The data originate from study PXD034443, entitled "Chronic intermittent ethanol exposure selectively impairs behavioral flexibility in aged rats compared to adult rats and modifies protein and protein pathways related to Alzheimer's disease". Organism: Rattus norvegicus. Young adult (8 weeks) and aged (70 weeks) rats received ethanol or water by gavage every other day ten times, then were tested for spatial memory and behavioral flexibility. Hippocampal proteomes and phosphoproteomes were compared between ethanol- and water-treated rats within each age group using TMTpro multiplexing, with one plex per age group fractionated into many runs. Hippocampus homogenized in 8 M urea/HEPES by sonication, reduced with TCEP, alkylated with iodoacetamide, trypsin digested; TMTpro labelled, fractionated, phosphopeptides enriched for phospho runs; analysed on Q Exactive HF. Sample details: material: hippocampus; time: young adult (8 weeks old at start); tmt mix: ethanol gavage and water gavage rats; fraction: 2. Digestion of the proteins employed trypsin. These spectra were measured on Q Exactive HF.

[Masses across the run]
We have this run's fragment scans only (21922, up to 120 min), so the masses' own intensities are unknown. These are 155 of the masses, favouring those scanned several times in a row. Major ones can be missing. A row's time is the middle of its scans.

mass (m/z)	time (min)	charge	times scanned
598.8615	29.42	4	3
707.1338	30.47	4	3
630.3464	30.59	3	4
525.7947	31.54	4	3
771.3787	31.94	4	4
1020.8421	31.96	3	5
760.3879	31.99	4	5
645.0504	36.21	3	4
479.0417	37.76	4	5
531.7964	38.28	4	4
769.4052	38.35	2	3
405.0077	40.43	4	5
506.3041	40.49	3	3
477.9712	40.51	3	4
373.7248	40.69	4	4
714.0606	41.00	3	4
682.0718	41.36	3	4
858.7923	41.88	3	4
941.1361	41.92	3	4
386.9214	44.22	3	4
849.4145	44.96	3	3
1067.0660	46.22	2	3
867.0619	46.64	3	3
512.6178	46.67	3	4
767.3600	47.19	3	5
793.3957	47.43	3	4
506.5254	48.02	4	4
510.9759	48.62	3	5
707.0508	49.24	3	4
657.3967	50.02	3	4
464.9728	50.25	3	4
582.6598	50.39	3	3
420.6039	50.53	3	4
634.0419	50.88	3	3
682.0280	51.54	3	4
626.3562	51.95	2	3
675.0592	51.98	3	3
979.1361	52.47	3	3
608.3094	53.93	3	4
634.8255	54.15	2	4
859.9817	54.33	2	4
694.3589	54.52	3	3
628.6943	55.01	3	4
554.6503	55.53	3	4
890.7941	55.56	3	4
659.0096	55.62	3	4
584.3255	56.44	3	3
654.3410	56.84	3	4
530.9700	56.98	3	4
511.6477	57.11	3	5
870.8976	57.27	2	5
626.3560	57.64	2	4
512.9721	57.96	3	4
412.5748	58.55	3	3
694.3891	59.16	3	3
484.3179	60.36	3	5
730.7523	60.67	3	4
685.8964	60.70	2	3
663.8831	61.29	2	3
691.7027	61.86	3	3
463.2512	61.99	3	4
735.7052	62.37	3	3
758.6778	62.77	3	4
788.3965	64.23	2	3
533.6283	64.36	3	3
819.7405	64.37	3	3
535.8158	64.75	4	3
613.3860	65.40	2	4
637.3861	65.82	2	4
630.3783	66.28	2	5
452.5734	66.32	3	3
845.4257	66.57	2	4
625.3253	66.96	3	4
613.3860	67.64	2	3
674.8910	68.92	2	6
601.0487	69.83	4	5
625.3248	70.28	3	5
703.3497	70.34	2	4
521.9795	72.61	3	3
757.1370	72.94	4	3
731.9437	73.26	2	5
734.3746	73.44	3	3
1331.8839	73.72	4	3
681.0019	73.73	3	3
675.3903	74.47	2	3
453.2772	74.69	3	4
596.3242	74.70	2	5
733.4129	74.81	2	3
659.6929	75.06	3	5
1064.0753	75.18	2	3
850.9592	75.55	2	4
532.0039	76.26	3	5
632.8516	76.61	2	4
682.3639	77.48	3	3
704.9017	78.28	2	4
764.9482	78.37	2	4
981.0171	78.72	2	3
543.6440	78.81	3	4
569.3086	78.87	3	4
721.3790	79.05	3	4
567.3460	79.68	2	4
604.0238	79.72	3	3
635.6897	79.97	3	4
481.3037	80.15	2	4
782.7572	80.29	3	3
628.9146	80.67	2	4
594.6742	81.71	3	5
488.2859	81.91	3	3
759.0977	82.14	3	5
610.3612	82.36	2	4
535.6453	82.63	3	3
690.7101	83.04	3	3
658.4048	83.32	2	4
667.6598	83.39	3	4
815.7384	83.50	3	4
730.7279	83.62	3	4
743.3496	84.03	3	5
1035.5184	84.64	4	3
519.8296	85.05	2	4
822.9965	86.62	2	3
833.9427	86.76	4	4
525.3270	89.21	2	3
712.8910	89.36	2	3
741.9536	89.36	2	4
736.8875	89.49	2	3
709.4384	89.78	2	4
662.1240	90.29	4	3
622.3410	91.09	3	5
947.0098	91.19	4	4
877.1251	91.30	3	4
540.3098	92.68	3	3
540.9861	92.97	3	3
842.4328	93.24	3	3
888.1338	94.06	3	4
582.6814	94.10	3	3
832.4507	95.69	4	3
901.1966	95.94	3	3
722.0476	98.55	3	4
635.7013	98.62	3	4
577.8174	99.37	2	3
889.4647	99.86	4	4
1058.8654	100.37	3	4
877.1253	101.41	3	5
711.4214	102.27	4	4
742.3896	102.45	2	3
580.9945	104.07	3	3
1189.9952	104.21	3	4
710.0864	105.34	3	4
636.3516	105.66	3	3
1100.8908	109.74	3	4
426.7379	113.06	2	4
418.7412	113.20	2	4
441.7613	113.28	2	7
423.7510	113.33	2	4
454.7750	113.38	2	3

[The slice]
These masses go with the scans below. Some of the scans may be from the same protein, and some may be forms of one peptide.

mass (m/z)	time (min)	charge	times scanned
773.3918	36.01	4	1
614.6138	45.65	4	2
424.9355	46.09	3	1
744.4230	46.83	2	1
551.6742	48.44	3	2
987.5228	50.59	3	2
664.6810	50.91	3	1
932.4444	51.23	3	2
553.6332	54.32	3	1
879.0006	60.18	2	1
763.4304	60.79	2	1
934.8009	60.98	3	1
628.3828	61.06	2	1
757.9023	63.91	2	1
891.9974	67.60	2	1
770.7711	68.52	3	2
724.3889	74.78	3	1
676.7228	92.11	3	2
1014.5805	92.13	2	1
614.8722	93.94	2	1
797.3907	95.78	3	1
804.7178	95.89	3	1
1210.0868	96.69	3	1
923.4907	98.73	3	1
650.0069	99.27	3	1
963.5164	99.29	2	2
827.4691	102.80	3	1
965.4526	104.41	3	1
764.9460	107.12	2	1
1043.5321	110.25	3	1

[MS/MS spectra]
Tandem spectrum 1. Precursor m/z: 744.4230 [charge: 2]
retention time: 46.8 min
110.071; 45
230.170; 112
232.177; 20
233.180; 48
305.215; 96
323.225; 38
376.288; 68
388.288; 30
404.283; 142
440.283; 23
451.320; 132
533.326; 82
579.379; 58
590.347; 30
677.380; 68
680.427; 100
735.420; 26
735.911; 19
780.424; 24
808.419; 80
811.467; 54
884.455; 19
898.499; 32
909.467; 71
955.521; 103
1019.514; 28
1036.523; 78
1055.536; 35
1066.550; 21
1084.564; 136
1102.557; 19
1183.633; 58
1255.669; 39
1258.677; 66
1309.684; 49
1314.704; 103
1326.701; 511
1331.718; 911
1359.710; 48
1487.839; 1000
Peak labels:
1487.839 → precursor
404.283 → b1
1084.564 → y7
451.320 → y1
955.521 → y6
680.427 → y3
305.215 → whole tag
533.326 → b2
808.419 → b5
909.467 → b6
376.288 → a1
677.380 → b4
579.379 → y2
811.467 → y4
898.499 → y5
590.347 → b3
1019.514 → b7-H2O
735.420 → precursor-H2O(2+)
780.424 → a5
1066.550 → y7-H2O
735.911 → precursor-NH3(2+)
Likeliest peptide: [TMTpro]-VEGSMTQK[TMTpro] (secure)
Protein: Exocyst complex component 2 (Exoc2, O54921)

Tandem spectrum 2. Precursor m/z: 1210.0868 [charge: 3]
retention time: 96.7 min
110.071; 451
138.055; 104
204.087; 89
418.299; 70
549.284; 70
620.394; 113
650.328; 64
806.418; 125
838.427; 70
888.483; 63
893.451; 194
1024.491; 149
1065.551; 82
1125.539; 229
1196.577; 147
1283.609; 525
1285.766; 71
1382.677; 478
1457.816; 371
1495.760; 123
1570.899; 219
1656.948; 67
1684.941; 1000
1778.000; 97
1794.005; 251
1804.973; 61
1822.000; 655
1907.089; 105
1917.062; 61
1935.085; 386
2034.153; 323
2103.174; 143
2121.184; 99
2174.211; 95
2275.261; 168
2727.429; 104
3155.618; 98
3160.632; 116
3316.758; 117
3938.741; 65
Peak labels: no assignments
Likeliest peptide: not identified

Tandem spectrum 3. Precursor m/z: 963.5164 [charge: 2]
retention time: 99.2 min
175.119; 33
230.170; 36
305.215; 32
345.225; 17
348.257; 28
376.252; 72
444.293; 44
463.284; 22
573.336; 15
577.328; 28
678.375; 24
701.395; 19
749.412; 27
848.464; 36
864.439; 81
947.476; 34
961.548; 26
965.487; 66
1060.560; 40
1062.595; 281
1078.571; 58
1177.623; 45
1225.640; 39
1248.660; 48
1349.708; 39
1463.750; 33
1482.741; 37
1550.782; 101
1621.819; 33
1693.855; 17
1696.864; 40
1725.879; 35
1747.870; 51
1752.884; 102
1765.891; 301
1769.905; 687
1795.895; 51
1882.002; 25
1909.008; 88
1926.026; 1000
Peak labels:
1926.026 → precursor
1062.595 → y9
1550.782 → y14
864.439 → b6
376.252 → b1
965.487 → b7
1078.571 → b8
1248.660 → y11
1177.623 → y10
444.293 → y4
1060.560 → b8-H2O
1225.640 → b9
1349.708 → y12
1482.741 → b11
848.464 → y7
947.476 → b7-H2O
1463.750 → y13
175.119 → y1
305.215 → whole tag
577.328 → b3
348.257 → a1
749.412 → b5
961.548 → y8
678.375 → b4
463.284 → b2
701.395 → y6
345.225 → y3
573.336 → y5
Likeliest peptide: [TMTpro]-ASNTADTLFQEVLGR (secure)
Protein: Exocyst complex component 2 (Exoc2, O54921)

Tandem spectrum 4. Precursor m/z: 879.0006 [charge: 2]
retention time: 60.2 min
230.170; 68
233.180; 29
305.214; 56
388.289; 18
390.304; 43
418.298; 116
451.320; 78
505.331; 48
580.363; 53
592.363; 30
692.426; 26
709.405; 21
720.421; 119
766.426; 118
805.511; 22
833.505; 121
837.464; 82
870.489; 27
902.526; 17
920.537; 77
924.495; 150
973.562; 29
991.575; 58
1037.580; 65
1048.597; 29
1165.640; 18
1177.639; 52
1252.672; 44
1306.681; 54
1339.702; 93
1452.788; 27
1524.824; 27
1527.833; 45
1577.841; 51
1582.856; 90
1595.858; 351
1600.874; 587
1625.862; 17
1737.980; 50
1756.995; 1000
Peak labels:
1756.995 → precursor
924.495 → y6
833.505 → b5
720.421 → b4
766.426 → y4
418.298 → b1
1339.702 → y10
837.464 → y5
451.320 → y1
920.537 → b6
1037.580 → y7
991.575 → b7
305.214 → whole tag
1306.681 → b10
580.363 → y2
1177.639 → b9
505.331 → b2
1252.672 → y9
390.304 → a1
592.363 → b3
1048.597 → b8
973.562 → b7-H2O
870.489 → precursor-NH3(2+)
692.426 → a4
805.511 → a5
709.405 → y3
1165.640 → y8
902.526 → b6-H2O
Likeliest peptide: [TMTpro]-LSSQLSAGEEK[TMTpro] (secure)
Protein: Protein LYRIC (Mtdh, Q9Z1W6)

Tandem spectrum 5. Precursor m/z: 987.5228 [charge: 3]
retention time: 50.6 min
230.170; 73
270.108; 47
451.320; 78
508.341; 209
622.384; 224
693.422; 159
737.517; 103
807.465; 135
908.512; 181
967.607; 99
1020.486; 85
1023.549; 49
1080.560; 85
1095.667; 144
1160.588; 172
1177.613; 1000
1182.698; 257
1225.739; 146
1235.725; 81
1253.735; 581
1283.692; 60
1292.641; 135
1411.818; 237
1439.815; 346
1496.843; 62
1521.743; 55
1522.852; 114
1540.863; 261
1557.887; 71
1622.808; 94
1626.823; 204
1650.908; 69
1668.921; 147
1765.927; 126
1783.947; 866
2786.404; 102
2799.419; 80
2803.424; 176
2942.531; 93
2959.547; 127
Peak labels:
1177.613 → y9
1783.947 → b10
1253.735 → b6
1439.815 → b7
1540.863 → b8
1182.698 → b5
1411.818 → a7
622.384 → y3
508.341 → y2
908.512 → y6
1160.588 → y9-NH3
693.422 → y4
1668.921 → b9
1225.739 → a6
1095.667 → b4
1292.641 → y10
807.465 → y5
1765.927 → b10-H2O
1522.852 → b8-H2O
737.517 → b1
967.607 → b3
1080.560 → y8
1235.725 → b6-H2O
451.320 → y1
1650.908 → b9-H2O
1521.743 → y12
1023.549 → y7
270.108 → DPG internal
Likeliest peptide: [TMTpro]-K[TMTpro]TEQSAWTQDPGDTNANGK[TMTpro] (secure)
Protein: Protein LYRIC (Mtdh, Q9Z1W6)

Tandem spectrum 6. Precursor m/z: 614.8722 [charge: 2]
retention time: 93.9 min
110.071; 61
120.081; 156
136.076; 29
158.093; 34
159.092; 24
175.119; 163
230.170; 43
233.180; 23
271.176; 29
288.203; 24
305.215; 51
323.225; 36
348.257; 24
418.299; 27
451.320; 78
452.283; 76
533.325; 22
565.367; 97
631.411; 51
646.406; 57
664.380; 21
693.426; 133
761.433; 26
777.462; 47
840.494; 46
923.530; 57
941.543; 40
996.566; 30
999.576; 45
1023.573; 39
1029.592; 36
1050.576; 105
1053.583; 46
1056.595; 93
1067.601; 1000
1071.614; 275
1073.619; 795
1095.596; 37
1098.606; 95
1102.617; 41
Peak labels:
175.119 → y1
120.081 → immonium F
693.426 → b3
565.367 → b2
452.283 → b1
923.530 → b5-H2O
305.215 → whole tag
777.462 → y6
840.494 → b4
941.543 → b5
158.093 → y1-NH3
271.176 → y2-NH3
288.203 → y2
664.380 → y5
Likeliest peptide: [TMTpro]-FLQFTLR (secure)
Protein: Reelin (Reln, P58751)

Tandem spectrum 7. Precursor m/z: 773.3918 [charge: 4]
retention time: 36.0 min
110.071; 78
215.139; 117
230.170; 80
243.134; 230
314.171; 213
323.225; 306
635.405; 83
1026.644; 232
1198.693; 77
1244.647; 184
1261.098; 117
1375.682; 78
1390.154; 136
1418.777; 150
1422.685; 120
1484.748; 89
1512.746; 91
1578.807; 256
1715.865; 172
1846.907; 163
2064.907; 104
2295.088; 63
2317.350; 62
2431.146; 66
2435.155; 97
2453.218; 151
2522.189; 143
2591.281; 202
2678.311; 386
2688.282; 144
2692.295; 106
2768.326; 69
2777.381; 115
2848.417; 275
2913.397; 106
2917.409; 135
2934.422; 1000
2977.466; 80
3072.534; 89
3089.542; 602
Peak labels: no assignments
Likeliest peptide: no reliable match

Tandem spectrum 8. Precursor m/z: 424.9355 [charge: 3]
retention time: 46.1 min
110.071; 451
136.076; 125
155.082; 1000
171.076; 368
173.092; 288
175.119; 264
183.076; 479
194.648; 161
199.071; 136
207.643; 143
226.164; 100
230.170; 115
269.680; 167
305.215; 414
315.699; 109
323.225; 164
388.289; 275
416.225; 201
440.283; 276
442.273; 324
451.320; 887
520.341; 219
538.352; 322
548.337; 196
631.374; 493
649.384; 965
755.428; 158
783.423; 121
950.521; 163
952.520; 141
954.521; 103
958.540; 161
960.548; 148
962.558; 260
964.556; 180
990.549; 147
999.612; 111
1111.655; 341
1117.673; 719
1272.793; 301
Peak labels: no assignments
Likeliest peptide: no peptide assigned

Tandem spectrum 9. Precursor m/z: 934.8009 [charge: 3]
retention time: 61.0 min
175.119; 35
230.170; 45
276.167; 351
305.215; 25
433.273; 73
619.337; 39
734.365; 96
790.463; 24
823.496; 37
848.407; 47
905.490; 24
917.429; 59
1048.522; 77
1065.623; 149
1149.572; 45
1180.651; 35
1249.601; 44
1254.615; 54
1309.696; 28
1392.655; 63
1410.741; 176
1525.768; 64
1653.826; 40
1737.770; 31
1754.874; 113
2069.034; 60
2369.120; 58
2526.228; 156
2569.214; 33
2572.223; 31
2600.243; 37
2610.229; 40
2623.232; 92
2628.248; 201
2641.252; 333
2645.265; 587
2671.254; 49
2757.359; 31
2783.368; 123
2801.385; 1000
Peak labels:
276.167 → y2
1410.741 → y9
1065.623 → y6
1754.874 → y12
734.365 → b4
1048.522 → b7
433.273 → b1
1525.768 → y10
1392.655 → b10
2069.034 → y15
917.429 → b6-H2O
848.407 → b5
1149.572 → b8
1653.826 → y11
619.337 → b3
823.496 → y4
175.119 → y1
1180.651 → y7
1737.770 → b13
1309.696 → y8
305.215 → whole tag
790.463 → DLEK[TMTpro] internal
Likeliest peptide: [TMTpro]-QGEDNSITQDTEDLEK[TMTpro]DTR (secure)
Protein: Protein LYRIC (Mtdh, Q9Z1W6)

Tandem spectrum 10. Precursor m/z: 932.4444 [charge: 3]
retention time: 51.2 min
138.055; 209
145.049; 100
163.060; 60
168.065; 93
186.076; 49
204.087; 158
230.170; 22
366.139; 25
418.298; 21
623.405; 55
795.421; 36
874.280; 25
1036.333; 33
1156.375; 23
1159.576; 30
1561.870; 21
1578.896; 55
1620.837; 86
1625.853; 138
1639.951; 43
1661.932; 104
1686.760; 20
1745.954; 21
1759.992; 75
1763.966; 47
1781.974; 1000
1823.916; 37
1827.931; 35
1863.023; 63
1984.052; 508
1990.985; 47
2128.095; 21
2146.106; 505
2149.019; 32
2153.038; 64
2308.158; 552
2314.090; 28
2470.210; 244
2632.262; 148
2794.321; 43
Peak labels: no assignments
Likeliest peptide: unassigned

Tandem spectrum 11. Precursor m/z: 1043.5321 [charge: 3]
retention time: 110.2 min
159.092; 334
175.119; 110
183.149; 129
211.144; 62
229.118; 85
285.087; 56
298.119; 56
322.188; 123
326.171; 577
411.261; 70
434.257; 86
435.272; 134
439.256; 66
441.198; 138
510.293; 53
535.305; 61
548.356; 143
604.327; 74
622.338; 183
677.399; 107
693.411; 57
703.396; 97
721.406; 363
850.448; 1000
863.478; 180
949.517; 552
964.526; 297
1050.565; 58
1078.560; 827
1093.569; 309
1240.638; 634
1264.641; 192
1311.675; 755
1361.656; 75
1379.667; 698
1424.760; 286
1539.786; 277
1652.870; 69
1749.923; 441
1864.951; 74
Peak labels:
850.448 → b5
1078.560 → b7
1311.675 → y10
1379.667 → b9
1240.638 → y9
326.171 → DPL internal
949.517 → b6
1749.923 → y14
721.406 → b4
159.092 → immonium W
1093.569 → y8
964.526 → y7
1424.760 → y11
1539.786 → y12
1264.641 → b8
622.338 → b3
863.478 → y6
548.356 → y4
441.198 → DPLD internal
435.272 → y3
183.149 → PL-CO internal
322.188 → y2
175.119 → y1
677.399 → y5
703.396 → b4-H2O
434.257 → b1
229.118 → VE internal
1361.656 → b9-H2O
1864.951 → y15
604.327 → b3-H2O
1652.870 → y13
439.256 → PLDI internal
211.144 → PL internal
535.305 → b2
1050.565 → a7
693.411 → a4
510.293 → PLDIA internal
Likeliest peptide: [TMTpro]-ETSVEVEWDPLDIAFETWEIIFR (secure)
Protein: Tenascin (Tnc, A0A8I6ARC1)

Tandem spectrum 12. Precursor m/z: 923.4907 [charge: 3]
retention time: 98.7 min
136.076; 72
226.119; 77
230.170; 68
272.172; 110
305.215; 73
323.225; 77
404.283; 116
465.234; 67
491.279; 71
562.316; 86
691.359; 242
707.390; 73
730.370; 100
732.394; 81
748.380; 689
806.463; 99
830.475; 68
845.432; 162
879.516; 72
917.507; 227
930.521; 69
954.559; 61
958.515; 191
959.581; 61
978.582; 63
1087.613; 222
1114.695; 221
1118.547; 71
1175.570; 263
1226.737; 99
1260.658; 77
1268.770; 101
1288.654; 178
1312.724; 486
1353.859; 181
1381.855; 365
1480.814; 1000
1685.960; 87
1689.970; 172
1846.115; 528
Peak labels:
1480.814 → y15
748.380 → b5
1312.724 → y13
1175.570 → b9
691.359 → b4
917.507 → y9
1087.613 → y11
958.515 → b7
1288.654 → b10
845.432 → b6
272.172 → y2
730.370 → b5-H2O
562.316 → b3
732.394 → y15-NH3(2+)
1260.658 → a10
226.119 → PQ internal
305.215 → whole tag
1118.547 → b8
491.279 → b2
930.521 → a7
830.475 → y8
Likeliest peptide: [TMTpro]-ADAEGPLC[Carbamidomethyl]GIPAPQGISSLTSAVPR (secure)
Protein: Rho GTPase-activating protein 33 (Arhgap33, D4A9G6)

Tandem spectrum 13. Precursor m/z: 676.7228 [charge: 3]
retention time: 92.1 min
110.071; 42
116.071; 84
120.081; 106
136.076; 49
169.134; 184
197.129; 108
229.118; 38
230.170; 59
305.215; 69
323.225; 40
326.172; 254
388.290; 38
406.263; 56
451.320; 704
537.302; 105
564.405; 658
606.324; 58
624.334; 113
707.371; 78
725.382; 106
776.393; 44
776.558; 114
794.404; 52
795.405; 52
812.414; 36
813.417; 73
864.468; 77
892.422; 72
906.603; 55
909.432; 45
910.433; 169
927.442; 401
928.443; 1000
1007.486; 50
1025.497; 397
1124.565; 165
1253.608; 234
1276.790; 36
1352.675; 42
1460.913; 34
Peak labels:
451.320 → y1
564.405 → y2
927.442 → b6
326.172 → PVE internal
169.134 → PV-CO internal
776.558 → y4
624.334 → b3
197.129 → PV internal
725.382 → b4
537.302 → b2
707.371 → b4-H2O
305.215 → whole tag
606.324 → b3-H2O
406.263 → b1
794.404 → b5-H2O
795.405 → b5-H2O+i
909.432 → b6-H2O
229.118 → VE internal
812.414 → b5
Likeliest peptide: [TMTpro]-TMSTSDPVEVLIK[TMTpro] (secure)
Protein: Protein LYRIC (Mtdh, Q9Z1W6)

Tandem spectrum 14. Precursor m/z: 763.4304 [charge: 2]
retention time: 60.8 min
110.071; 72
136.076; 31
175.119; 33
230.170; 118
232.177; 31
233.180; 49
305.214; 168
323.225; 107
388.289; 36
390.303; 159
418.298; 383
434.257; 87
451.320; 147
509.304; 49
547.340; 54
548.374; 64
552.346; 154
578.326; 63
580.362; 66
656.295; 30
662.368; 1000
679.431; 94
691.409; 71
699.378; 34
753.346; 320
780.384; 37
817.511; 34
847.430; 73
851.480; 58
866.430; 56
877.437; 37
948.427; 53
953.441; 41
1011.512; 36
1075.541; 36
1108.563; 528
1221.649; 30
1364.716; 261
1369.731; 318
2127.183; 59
Peak labels:
1108.563 → y7
418.298 → b1
305.214 → whole tag
390.303 → a1
451.320 → y1
679.431 → y3
847.430 → b5
580.362 → y2
851.480 → y5
1075.541 → b7
1011.512 → y6
Likeliest peptide: [TMTpro]-LPC[Carbamidomethyl]GDVEK[TMTpro] (secure)
Protein: C-type lectin domain containing 16A (Clec16a, A0A8I5ZW56)

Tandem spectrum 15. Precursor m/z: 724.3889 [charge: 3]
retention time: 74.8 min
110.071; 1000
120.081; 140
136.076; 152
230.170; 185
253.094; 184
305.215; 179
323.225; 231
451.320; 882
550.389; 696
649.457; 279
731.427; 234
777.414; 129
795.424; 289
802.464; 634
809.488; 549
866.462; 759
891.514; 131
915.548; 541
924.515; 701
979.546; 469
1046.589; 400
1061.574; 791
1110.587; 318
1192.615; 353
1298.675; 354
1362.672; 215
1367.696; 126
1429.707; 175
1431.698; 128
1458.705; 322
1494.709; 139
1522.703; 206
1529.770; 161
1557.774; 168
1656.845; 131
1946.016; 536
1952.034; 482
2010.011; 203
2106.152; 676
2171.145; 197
Peak labels:
110.071 → immonium H
451.320 → y1
1061.574 → y6
866.462 → b5
924.515 → y5
550.389 → y2
802.464 → b5-CH4SO
809.488 → y4
915.548 → b6-CH4SO
979.546 → b6
1046.589 → b7-CH4SO
1298.675 → b9-CH4SO
1192.615 → y7
1458.705 → b10-CH4SO
1110.587 → b7
795.424 → b4
649.457 → y3
731.427 → b4-CH4SO
1362.672 → b9
1522.703 → b10
2171.145 → precursor
253.094 → HD internal
305.215 → whole tag
1557.774 → b11-CH4SO
1494.709 → a10
1656.845 → b12-CH4SO
777.414 → b4-H2O
Likeliest peptide: [TMTpro]-M[Oxidation]LTEAIMHDC[Carbamidomethyl]VVK[TMTpro] (secure)
Protein: Eukaryotic translation initiation factor 4 gamma, 3 (Eif4g3, A0A0G2JY73)

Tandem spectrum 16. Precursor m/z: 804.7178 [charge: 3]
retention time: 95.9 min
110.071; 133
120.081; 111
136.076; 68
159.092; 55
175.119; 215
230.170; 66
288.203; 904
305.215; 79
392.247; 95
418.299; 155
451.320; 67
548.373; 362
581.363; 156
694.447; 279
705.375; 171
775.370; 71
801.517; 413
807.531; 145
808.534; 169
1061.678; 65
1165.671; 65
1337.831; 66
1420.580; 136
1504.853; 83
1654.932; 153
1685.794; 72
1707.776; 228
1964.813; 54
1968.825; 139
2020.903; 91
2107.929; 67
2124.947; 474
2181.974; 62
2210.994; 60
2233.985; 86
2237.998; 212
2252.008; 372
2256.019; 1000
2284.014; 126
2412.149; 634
Peak labels:
288.203 → y2
2412.149 → precursor
2124.947 → b16
1707.776 → y14
175.119 → y1
705.375 → b4
120.081 → immonium F
392.247 → b1
2020.903 → y17
305.215 → whole tag
775.370 → y7
136.076 → immonium Y
2107.929 → b16-NH3
159.092 → immonium W
Likeliest peptide: [TMTpro]-SPTDWALFTYEGNSNDIR with a sodium ion in place of a proton (+21.982 Da) (unlocalised) (uncertain)
Protein: Drebrin-like protein (Dbnl, Q9JHL4), if the peptide is right

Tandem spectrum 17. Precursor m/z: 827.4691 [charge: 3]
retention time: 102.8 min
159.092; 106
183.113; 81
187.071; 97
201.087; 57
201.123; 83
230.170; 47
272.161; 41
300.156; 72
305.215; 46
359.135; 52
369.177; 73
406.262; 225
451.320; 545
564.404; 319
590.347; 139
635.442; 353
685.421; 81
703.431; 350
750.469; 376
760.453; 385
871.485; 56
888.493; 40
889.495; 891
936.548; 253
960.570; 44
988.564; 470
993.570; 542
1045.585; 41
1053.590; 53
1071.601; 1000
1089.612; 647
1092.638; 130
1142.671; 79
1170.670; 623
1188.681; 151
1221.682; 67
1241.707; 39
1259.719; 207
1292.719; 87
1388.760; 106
Peak labels:
1071.601 → b8-H2O
889.495 → b6
1089.612 → b8
1170.670 → b9-H2O
451.320 → y1
993.570 → y6
988.564 → b7
760.453 → b5
750.469 → y4
635.442 → y3
703.431 → b4
564.404 → y2
936.548 → y5
406.262 → b1
1259.719 → b10
1188.681 → b9
590.347 → b3
1092.638 → y7
1388.760 → b11
159.092 → immonium W
187.071 → GE internal
1292.719 → y9
201.123 → SL internal
183.113 → SL-H2O internal
685.421 → b4-H2O
300.156 → LGE internal
1221.682 → y8
201.087 → AE internal
871.485 → b6-H2O
359.135 → GWD internal
305.215 → whole tag
960.570 → a7
272.161 → TVA internal
1241.707 → b10-H2O
Likeliest peptide: [TMTpro]-TPSLGEVTVAEVGWDALK[TMTpro] (secure)
Protein: Tenascin (Tnc, A0A8I6ARC1)

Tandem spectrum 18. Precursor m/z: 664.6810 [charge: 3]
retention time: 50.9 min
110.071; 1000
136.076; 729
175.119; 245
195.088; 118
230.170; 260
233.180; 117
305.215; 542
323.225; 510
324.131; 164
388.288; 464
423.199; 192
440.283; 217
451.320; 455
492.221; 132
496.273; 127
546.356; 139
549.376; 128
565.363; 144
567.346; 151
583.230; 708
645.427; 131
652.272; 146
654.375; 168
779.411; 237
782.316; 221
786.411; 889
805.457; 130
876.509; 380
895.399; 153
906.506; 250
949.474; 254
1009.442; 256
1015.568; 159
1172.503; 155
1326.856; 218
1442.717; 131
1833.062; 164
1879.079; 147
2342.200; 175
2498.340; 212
Peak labels:
110.071 → immonium H
786.411 → y7
136.076 → immonium Y
305.215 → whole tag
949.474 → y8
906.506 → b6
175.119 → y1
546.356 → b3
645.427 → b4
805.457 → b5
Likeliest peptide: [TMTpro]-AIGVC[Carbamidomethyl]THYPAEVSQR (secure)
Protein: Adenylate cyclase type 6 (Adcy6, Q03343)

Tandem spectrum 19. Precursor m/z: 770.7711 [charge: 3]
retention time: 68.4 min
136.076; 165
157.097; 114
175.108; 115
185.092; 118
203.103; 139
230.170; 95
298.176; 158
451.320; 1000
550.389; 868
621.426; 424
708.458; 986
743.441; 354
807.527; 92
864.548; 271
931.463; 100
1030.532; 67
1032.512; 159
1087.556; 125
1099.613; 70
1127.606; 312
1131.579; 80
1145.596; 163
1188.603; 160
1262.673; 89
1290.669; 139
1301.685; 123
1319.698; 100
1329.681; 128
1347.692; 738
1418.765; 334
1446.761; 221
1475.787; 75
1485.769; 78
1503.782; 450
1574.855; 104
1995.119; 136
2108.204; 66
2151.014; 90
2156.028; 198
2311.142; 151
Peak labels:
451.320 → y1
708.458 → y4
550.389 → y2
1347.692 → b13
1503.782 → b15
621.426 → y3
743.441 → b7
1418.765 → a14
1127.606 → b11
864.548 → y6
1446.761 → b14
136.076 → immonium Y
298.176 → b3-H2O
203.103 → b2
1290.669 → b12
1995.119 → y17
1329.681 → b13-H2O
185.092 → b2-H2O
175.108 → a2
157.097 → GV internal
1319.698 → a13
807.527 → y5
1262.673 → a12
1485.769 → b15-H2O
1475.787 → a15
1099.613 → a11
2108.204 → y18
Likeliest peptide: TTLTGLRPGTEYGVGVSAVK[TMTpro] (secure)
Protein: Tenascin (Tnc, A0A8I6ARC1)

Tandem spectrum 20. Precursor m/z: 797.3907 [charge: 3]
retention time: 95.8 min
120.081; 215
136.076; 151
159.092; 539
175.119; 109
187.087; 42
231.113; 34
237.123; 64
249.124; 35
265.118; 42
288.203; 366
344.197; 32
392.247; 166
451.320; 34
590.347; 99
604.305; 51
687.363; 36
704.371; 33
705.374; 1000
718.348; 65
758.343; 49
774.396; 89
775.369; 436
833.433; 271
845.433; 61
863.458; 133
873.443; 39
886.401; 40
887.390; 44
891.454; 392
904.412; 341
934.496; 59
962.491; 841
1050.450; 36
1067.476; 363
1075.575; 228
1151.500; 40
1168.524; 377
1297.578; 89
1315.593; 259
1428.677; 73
Peak labels:
705.374 → b4
962.491 → b6
159.092 → immonium W
775.369 → y7
891.454 → b5
1168.524 → y10
288.203 → y2
1067.476 → y9
904.412 → y8
1315.593 → y11
1075.575 → b7
120.081 → immonium F
392.247 → b1
136.076 → immonium Y
863.458 → a5
175.119 → y1
590.347 → b3
1297.578 → y11-H2O
1428.677 → y12
718.348 → y6
237.123 → TY-CO internal
934.496 → a6
604.305 → y5
758.343 → y7-NH3
887.390 → y8-NH3
265.118 → TY internal
1151.500 → y10-NH3
886.401 → y8-H2O
873.443 → b5-H2O
687.363 → b4-H2O
1050.450 → y9-NH3
249.124 → FT internal
231.113 → FT-H2O internal
Likeliest peptide: [TMTpro]-SPTDWALFTYEGNSNDIR (secure)
Protein: Drebrin-like protein (Dbnl, Q9JHL4)

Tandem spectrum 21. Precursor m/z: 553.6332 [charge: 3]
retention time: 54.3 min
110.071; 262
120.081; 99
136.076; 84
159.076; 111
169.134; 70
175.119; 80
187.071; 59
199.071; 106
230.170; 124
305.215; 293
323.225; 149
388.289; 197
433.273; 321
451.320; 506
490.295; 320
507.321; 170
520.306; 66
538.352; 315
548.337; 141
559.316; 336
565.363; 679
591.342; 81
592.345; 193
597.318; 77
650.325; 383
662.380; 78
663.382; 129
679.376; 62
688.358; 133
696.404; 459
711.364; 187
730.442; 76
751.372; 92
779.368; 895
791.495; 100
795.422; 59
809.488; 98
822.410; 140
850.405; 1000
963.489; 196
Peak labels:
850.405 → b5
779.368 → b4
565.363 → y2
451.320 → y1
696.404 → y3
650.325 → b3
433.273 → b1
490.295 → b2
305.215 → whole tag
963.489 → b6
548.337 → y2-NH3
822.410 → a5
809.488 → y4
751.372 → a4
679.376 → y3-NH3
Likeliest peptide: [TMTpro]-QGC[Carbamidomethyl]EALMNK[TMTpro] (secure)
Protein: Frizzled-1 (Fzd1, Q08463) (or a close relative)

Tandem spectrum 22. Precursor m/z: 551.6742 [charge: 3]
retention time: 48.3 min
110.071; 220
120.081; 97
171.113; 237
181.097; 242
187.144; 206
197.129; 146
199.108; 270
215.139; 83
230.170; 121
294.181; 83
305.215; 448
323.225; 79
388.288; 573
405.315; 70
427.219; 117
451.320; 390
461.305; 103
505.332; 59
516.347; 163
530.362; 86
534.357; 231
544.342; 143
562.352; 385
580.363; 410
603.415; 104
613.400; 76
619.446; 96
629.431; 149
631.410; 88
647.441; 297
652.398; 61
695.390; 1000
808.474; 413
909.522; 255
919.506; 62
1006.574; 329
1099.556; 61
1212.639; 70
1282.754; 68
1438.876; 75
Peak labels:
695.390 → y3
305.215 → whole tag
808.474 → y4
580.363 → y2
451.320 → y1
562.352 → y2-H2O
1006.574 → y6
647.441 → b3
199.108 → PT internal
909.522 → y5
181.097 → PT-H2O internal
171.113 → PT-CO internal
534.357 → TK[TMTpro] internal
187.144 → a2
516.347 → TK[TMTpro]-H2O internal
629.431 → b3-H2O
197.129 → b2-H2O
427.219 → PTID internal
619.446 → a3
631.410 → TK[TMTpro]P internal
530.362 → K[TMTpro]P internal
215.139 → b2
613.400 → TK[TMTpro]P-H2O internal
1438.876 → y7
Likeliest peptide: ITK[TMTpro]PTIDEK[TMTpro] (secure)
Protein: Eukaryotic translation initiation factor 4 gamma, 3 (Eif4g3, A0A0G2JY73)

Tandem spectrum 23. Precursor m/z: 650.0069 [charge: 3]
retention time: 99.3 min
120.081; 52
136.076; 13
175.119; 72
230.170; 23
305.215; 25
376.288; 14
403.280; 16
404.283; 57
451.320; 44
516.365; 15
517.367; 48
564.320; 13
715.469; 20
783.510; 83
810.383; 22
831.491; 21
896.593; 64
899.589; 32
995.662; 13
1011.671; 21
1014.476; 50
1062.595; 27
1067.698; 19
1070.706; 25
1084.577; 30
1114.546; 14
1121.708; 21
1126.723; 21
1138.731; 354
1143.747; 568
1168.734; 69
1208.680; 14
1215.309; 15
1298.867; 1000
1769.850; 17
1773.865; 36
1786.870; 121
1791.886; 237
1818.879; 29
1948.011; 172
Peak labels: no assignments
Likeliest peptide: not identified

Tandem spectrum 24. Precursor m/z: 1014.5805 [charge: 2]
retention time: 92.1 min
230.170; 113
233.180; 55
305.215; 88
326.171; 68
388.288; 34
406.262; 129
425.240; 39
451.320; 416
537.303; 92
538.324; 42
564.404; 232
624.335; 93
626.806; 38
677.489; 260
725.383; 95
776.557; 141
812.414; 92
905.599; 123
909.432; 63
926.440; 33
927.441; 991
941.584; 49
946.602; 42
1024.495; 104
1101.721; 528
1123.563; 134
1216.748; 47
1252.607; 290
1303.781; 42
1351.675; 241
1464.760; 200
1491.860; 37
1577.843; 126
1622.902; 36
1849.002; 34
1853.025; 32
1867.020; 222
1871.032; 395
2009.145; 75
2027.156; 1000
The same neutral mass as scan 13, in a different charge state and at about the same time. The peaks in common include scan 13's b2, b3, b4, b5, b6, y1, y2 and y4.
Peak labels:
927.441 → b6
1101.721 → y7
451.320 → y1
1252.607 → b9
677.489 → y3
1351.675 → b10
564.404 → y2
1464.760 → b11
776.557 → y4
1123.563 → b8
406.262 → b1
1577.843 → b12
905.599 → y5
1024.495 → b7
725.383 → b4
624.335 → b3
812.414 → b5
537.303 → b2
305.215 → whole tag
326.171 → PVE internal
909.432 → b6-H2O
1216.748 → y8
1303.781 → y9
538.324 → PVEVL internal
425.240 → PVEV internal
1491.860 → y11
1622.902 → y12
Likeliest peptide: [TMTpro]-TMSTSDPVEVLIK[TMTpro] (secure)
Protein: Protein LYRIC (Mtdh, Q9Z1W6)

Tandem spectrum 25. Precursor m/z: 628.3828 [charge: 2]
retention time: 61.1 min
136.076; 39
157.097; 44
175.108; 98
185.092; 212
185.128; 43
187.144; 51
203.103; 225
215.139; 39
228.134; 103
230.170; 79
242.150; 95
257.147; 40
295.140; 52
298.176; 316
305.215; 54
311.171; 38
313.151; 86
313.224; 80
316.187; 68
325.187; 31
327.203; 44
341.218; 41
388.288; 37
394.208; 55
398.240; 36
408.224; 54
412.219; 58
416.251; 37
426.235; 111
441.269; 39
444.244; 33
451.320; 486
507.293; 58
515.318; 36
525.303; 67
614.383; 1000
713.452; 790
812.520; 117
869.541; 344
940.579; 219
Peak labels:
614.383 → y2
713.452 → y3
451.320 → y1
298.176 → b3-H2O
940.579 → y5
228.134 → LN internal
316.187 → b3
525.303 → b5-H2O
305.215 → whole tag
187.144 → a2
327.203 → LNV internal
215.139 → b2
136.076 → immonium Y
Likeliest peptide: TITLNVYK[TMTpro] (probable)
Protein: C-type lectin domain containing 16A (Clec16a, A0A8I5ZW56)

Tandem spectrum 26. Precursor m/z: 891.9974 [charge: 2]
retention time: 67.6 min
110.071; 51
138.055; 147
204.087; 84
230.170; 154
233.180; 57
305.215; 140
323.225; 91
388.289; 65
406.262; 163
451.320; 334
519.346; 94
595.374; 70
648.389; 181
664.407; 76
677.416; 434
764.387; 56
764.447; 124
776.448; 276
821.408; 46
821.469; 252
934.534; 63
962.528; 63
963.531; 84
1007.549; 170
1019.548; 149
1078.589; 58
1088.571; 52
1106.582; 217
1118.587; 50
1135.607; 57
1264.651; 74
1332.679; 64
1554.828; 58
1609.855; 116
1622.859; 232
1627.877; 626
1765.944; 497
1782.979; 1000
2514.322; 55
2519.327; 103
Peak labels:
1782.979 → precursor
677.416 → y3
451.320 → y1
776.448 → b4
821.469 → y5
1106.582 → b7
648.389 → b3
1007.549 → y6
406.262 → b1
1019.548 → b6
305.215 → whole tag
764.447 → y4
519.346 → b2
1264.651 → y8
1332.679 → b9
934.534 → a5
962.528 → b5
1078.589 → a7
1135.607 → y7
1088.571 → b7-H2O
1118.587 → y7-NH3
Likeliest peptide: [TMTpro]-TIEQWGSPEK[TMTpro] (secure)
Protein: HECT-type E3 ubiquitin transferase (Nedd4l, F1LRN8)

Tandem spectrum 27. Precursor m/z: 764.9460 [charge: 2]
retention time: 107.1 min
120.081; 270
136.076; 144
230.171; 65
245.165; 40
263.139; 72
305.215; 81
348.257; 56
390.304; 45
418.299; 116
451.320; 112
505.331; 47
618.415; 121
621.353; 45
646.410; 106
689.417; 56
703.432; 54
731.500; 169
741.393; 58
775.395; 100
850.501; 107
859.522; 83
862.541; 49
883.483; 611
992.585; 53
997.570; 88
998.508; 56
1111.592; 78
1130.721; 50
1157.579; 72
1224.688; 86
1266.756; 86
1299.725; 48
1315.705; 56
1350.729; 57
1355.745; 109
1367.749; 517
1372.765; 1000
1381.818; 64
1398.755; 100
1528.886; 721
Peak labels:
1528.886 → precursor
883.483 → y7
120.081 → immonium F
618.415 → a3
418.299 → b1
850.501 → b5
646.410 → b3
997.570 → b6
1266.756 → b8
305.215 → whole tag
1111.592 → y9
263.139 → y2
998.508 → y8
703.432 → b4
390.304 → a1
Likeliest peptide: [TMTpro]-LLDGFFIRPF (secure)
Protein: HECT-type E3 ubiquitin transferase (Nedd4l, F1LRN8)

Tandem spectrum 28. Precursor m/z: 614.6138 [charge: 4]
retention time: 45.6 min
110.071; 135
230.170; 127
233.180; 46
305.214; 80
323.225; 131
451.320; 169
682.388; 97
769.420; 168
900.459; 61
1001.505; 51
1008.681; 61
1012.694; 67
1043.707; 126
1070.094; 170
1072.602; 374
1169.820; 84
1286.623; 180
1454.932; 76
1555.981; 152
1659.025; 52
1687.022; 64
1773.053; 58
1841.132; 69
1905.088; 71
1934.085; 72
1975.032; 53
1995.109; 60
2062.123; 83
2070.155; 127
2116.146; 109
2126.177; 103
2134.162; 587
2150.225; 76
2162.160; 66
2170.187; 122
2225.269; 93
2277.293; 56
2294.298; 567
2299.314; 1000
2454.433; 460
Peak labels:
1286.623 → y9
451.320 → y1
769.420 → y4
1555.981 → b6
682.388 → y3
1169.820 → b2
305.214 → whole tag
1454.932 → b5
1934.085 → b9
1687.022 → b7
900.459 → y5
1659.025 → a7
1001.505 → y6
Likeliest peptide: [TMTpro]-K[TMTpro]K[TMTpro]PGMTMSC[Carbamidomethyl]AK[TMTpro] (secure)
Protein: Tyrosine-protein phosphatase non-receptor type (Ptpn4, G3V6B9)

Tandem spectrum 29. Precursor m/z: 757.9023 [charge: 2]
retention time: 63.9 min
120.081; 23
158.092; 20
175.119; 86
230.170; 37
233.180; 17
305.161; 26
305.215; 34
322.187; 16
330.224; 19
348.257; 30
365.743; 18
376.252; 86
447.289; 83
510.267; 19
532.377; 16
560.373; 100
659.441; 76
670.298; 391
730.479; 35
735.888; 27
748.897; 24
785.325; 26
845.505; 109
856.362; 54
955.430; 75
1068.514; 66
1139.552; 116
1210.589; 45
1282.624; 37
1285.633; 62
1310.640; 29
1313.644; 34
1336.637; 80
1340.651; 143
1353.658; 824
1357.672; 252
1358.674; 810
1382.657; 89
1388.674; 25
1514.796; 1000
Peak labels:
1514.796 → precursor
670.298 → y5
1139.552 → y10
845.505 → b6
560.373 → b3
376.252 → b1
175.119 → y1
447.289 → b2
659.441 → b4
955.430 → y8
1068.514 → y9
856.362 → y7
730.479 → b5
305.215 → whole tag
348.257 → a1
305.161 → y2-NH3
785.325 → y6
748.897 → precursor-H2O(2+)
120.081 → immonium F
158.092 → y1-NH3
510.267 → y4
322.187 → y2
532.377 → a3
Likeliest peptide: [TMTpro]-AAIVADC[Carbamidomethyl]STFR (secure)
Protein: Eukaryotic translation initiation factor 4 gamma, 3 (Eif4g3, A0A0G2JY73)

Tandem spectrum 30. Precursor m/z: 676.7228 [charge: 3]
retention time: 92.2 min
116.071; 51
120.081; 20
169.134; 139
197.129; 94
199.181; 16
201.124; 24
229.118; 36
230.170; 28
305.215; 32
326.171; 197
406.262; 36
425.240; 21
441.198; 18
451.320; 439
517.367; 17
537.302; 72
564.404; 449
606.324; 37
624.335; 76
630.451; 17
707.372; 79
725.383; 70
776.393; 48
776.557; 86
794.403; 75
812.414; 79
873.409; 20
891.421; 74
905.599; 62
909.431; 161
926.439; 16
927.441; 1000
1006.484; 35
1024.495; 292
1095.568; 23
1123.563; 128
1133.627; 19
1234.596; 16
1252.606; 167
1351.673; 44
Same precursor as scan 13 and at about the same time. Recurring here: scan 13's b2, b3, b4, b5, b6, y1, y2 and y4.
Peak labels:
927.441 → b6
564.404 → y2
451.320 → y1
1024.495 → b7
326.171 → PVE internal
1252.606 → b9
909.431 → b6-H2O
169.134 → PV-CO internal
1123.563 → b8
197.129 → PV internal
776.557 → y4
707.372 → b4-H2O
812.414 → b5
624.335 → b3
794.403 → b5-H2O
537.302 → b2
725.383 → b4
905.599 → y5
1351.673 → b10
606.324 → b3-H2O
229.118 → VE internal
406.262 → b1
1006.484 → b7-H2O
305.215 → whole tag
201.124 → VE-CO internal
1095.568 → a8
425.240 → PVEV internal
441.198 → DPVE internal
1234.596 → b9-H2O
Likeliest peptide: [TMTpro]-TMSTSDPVEVLIK[TMTpro] (secure)
Protein: Protein LYRIC (Mtdh, Q9Z1W6)

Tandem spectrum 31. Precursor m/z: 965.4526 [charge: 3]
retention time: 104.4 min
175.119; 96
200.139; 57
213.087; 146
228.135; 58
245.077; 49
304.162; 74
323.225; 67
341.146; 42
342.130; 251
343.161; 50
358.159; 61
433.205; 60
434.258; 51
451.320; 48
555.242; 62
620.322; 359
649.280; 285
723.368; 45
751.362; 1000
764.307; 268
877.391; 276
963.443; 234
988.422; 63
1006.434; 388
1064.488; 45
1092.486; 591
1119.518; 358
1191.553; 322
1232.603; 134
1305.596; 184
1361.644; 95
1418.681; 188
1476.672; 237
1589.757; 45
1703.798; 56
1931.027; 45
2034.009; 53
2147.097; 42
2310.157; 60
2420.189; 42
Peak labels:
751.362 → b4
1092.486 → b7
1006.434 → y8
620.322 → b3
1119.518 → y9
1191.553 → b8
649.280 → y5
877.391 → y7
764.307 → y6
342.130 → PDE internal
1476.672 → y12
963.443 → b6
1418.681 → b10
1305.596 → b9
213.087 → PD internal
1232.603 → y10
175.119 → y1
1361.644 → y11
304.162 → y2
988.422 → y8-H2O
555.242 → PDEVN internal
358.159 → IDE internal
433.205 → y3
228.135 → NI internal
200.139 → NI-CO internal
1703.798 → y14
434.258 → b1
343.161 → EVN internal
245.077 → DE internal
1064.488 → a7
1589.757 → y13
723.368 → a4
Likeliest peptide: [TMTpro]-EADMPDEVNIDELLELDSEEER (secure)
Protein: Protein phosphatase 1 regulatory subunit 14A (Ppp1r14a, Q99MC0)

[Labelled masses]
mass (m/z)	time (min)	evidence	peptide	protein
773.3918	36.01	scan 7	unknown	-
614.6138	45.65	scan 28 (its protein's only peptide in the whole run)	[TMTpro]-K[TMTpro]K[TMTpro]PGMTMSC[Carbamidomethyl]AK[TMTpro]	Ptpn4 (rests on one peptide)
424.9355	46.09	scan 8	unknown	-
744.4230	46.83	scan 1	[TMTpro]-VEGSMTQK[TMTpro]	Exoc2
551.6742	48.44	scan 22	ITK[TMTpro]PTIDEK[TMTpro]	Eif4g3
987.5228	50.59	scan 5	[TMTpro]-K[TMTpro]TEQSAWTQDPGDTNANGK[TMTpro]	Mtdh
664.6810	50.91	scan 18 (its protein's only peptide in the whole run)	[TMTpro]-AIGVC[Carbamidomethyl]THYPAEVSQR	Adcy6 (rests on one peptide)
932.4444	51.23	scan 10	unknown	-
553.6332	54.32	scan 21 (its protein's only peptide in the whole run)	[TMTpro]-QGC[Carbamidomethyl]EALMNK[TMTpro]	Fzd1 (or a close relative) (rests on one peptide)
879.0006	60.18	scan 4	[TMTpro]-LSSQLSAGEEK[TMTpro]	Mtdh
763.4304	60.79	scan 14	[TMTpro]-LPC[Carbamidomethyl]GDVEK[TMTpro]	Clec16a
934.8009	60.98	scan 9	[TMTpro]-QGEDNSITQDTEDLEK[TMTpro]DTR	Mtdh
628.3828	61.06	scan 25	TITLNVYK[TMTpro]	Clec16a
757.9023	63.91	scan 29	[TMTpro]-AAIVADC[Carbamidomethyl]STFR	Eif4g3
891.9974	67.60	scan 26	[TMTpro]-TIEQWGSPEK[TMTpro]	Nedd4l
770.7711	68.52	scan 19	TTLTGLRPGTEYGVGVSAVK[TMTpro]	Tnc
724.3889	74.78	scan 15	[TMTpro]-M[Oxidation]LTEAIMHDC[Carbamidomethyl]VVK[TMTpro]	Eif4g3
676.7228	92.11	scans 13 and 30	[TMTpro]-TMSTSDPVEVLIK[TMTpro]	Mtdh
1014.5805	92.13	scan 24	[TMTpro]-TMSTSDPVEVLIK[TMTpro]	Mtdh
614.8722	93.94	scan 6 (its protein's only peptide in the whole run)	[TMTpro]-FLQFTLR	Reln (rests on one peptide)
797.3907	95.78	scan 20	[TMTpro]-SPTDWALFTYEGNSNDIR	Dbnl
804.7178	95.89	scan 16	[TMTpro]-SPTDWALFTYEGNSNDIR and a sodium ion in place of a proton (+21.982 Da), position not fixed by the fragments (only a guess)	Dbnl, if the peptide is right
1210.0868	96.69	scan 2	unknown	-
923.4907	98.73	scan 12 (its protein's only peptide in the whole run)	[TMTpro]-ADAEGPLC[Carbamidomethyl]GIPAPQGISSLTSAVPR	Arhgap33 (rests on one peptide)
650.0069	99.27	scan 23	unknown	-
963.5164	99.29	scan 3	[TMTpro]-ASNTADTLFQEVLGR	Exoc2
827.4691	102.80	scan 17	[TMTpro]-TPSLGEVTVAEVGWDALK[TMTpro]	Tnc
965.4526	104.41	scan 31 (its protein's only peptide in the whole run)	[TMTpro]-EADMPDEVNIDELLELDSEEER	Ppp1r14a (rests on one peptide)
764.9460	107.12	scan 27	[TMTpro]-LLDGFFIRPF	Nedd4l
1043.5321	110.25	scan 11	[TMTpro]-ETSVEVEWDPLDIAFETWEIIFR	Tnc

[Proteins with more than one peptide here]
- Scans 1 and 3: 2 peptides of Exocyst complex component 2 (Exoc2, O54921). These scans cover residues 234-241 and 249-263 of its 924 residues.
- Scans 4, 5, 9, 13, 24 and 30: 4 peptides of Protein LYRIC (Mtdh, Q9Z1W6). These scans cover residues 292-302, 315-333, 451-469 and 491-503 of its 581 residues.
- Scans 11, 17 and 19: 3 peptides of Tenascin (Tnc, A0A8I6ARC1). These scans cover residues 725-747, 950-969 and 1165-1182 of its 2202 residues.
- Scans 14 and 25: 2 peptides of C-type lectin domain containing 16A (Clec16a, A0A8I5ZW56). These scans cover residues 192-199 and 653-660 of its 1060 residues.
- Scans 15, 22 and 29: 3 peptides of Eukaryotic translation initiation factor 4 gamma, 3 (Eif4g3, A0A0G2JY73). These scans cover residues 953-965, 1104-1112 and 1502-1512 of its 1614 residues.
- Scans 26 and 27: 2 peptides of HECT-type E3 ubiquitin transferase (Nedd4l, F1LRN8). These scans cover residues 728-737 and 928-937 of its 977 residues.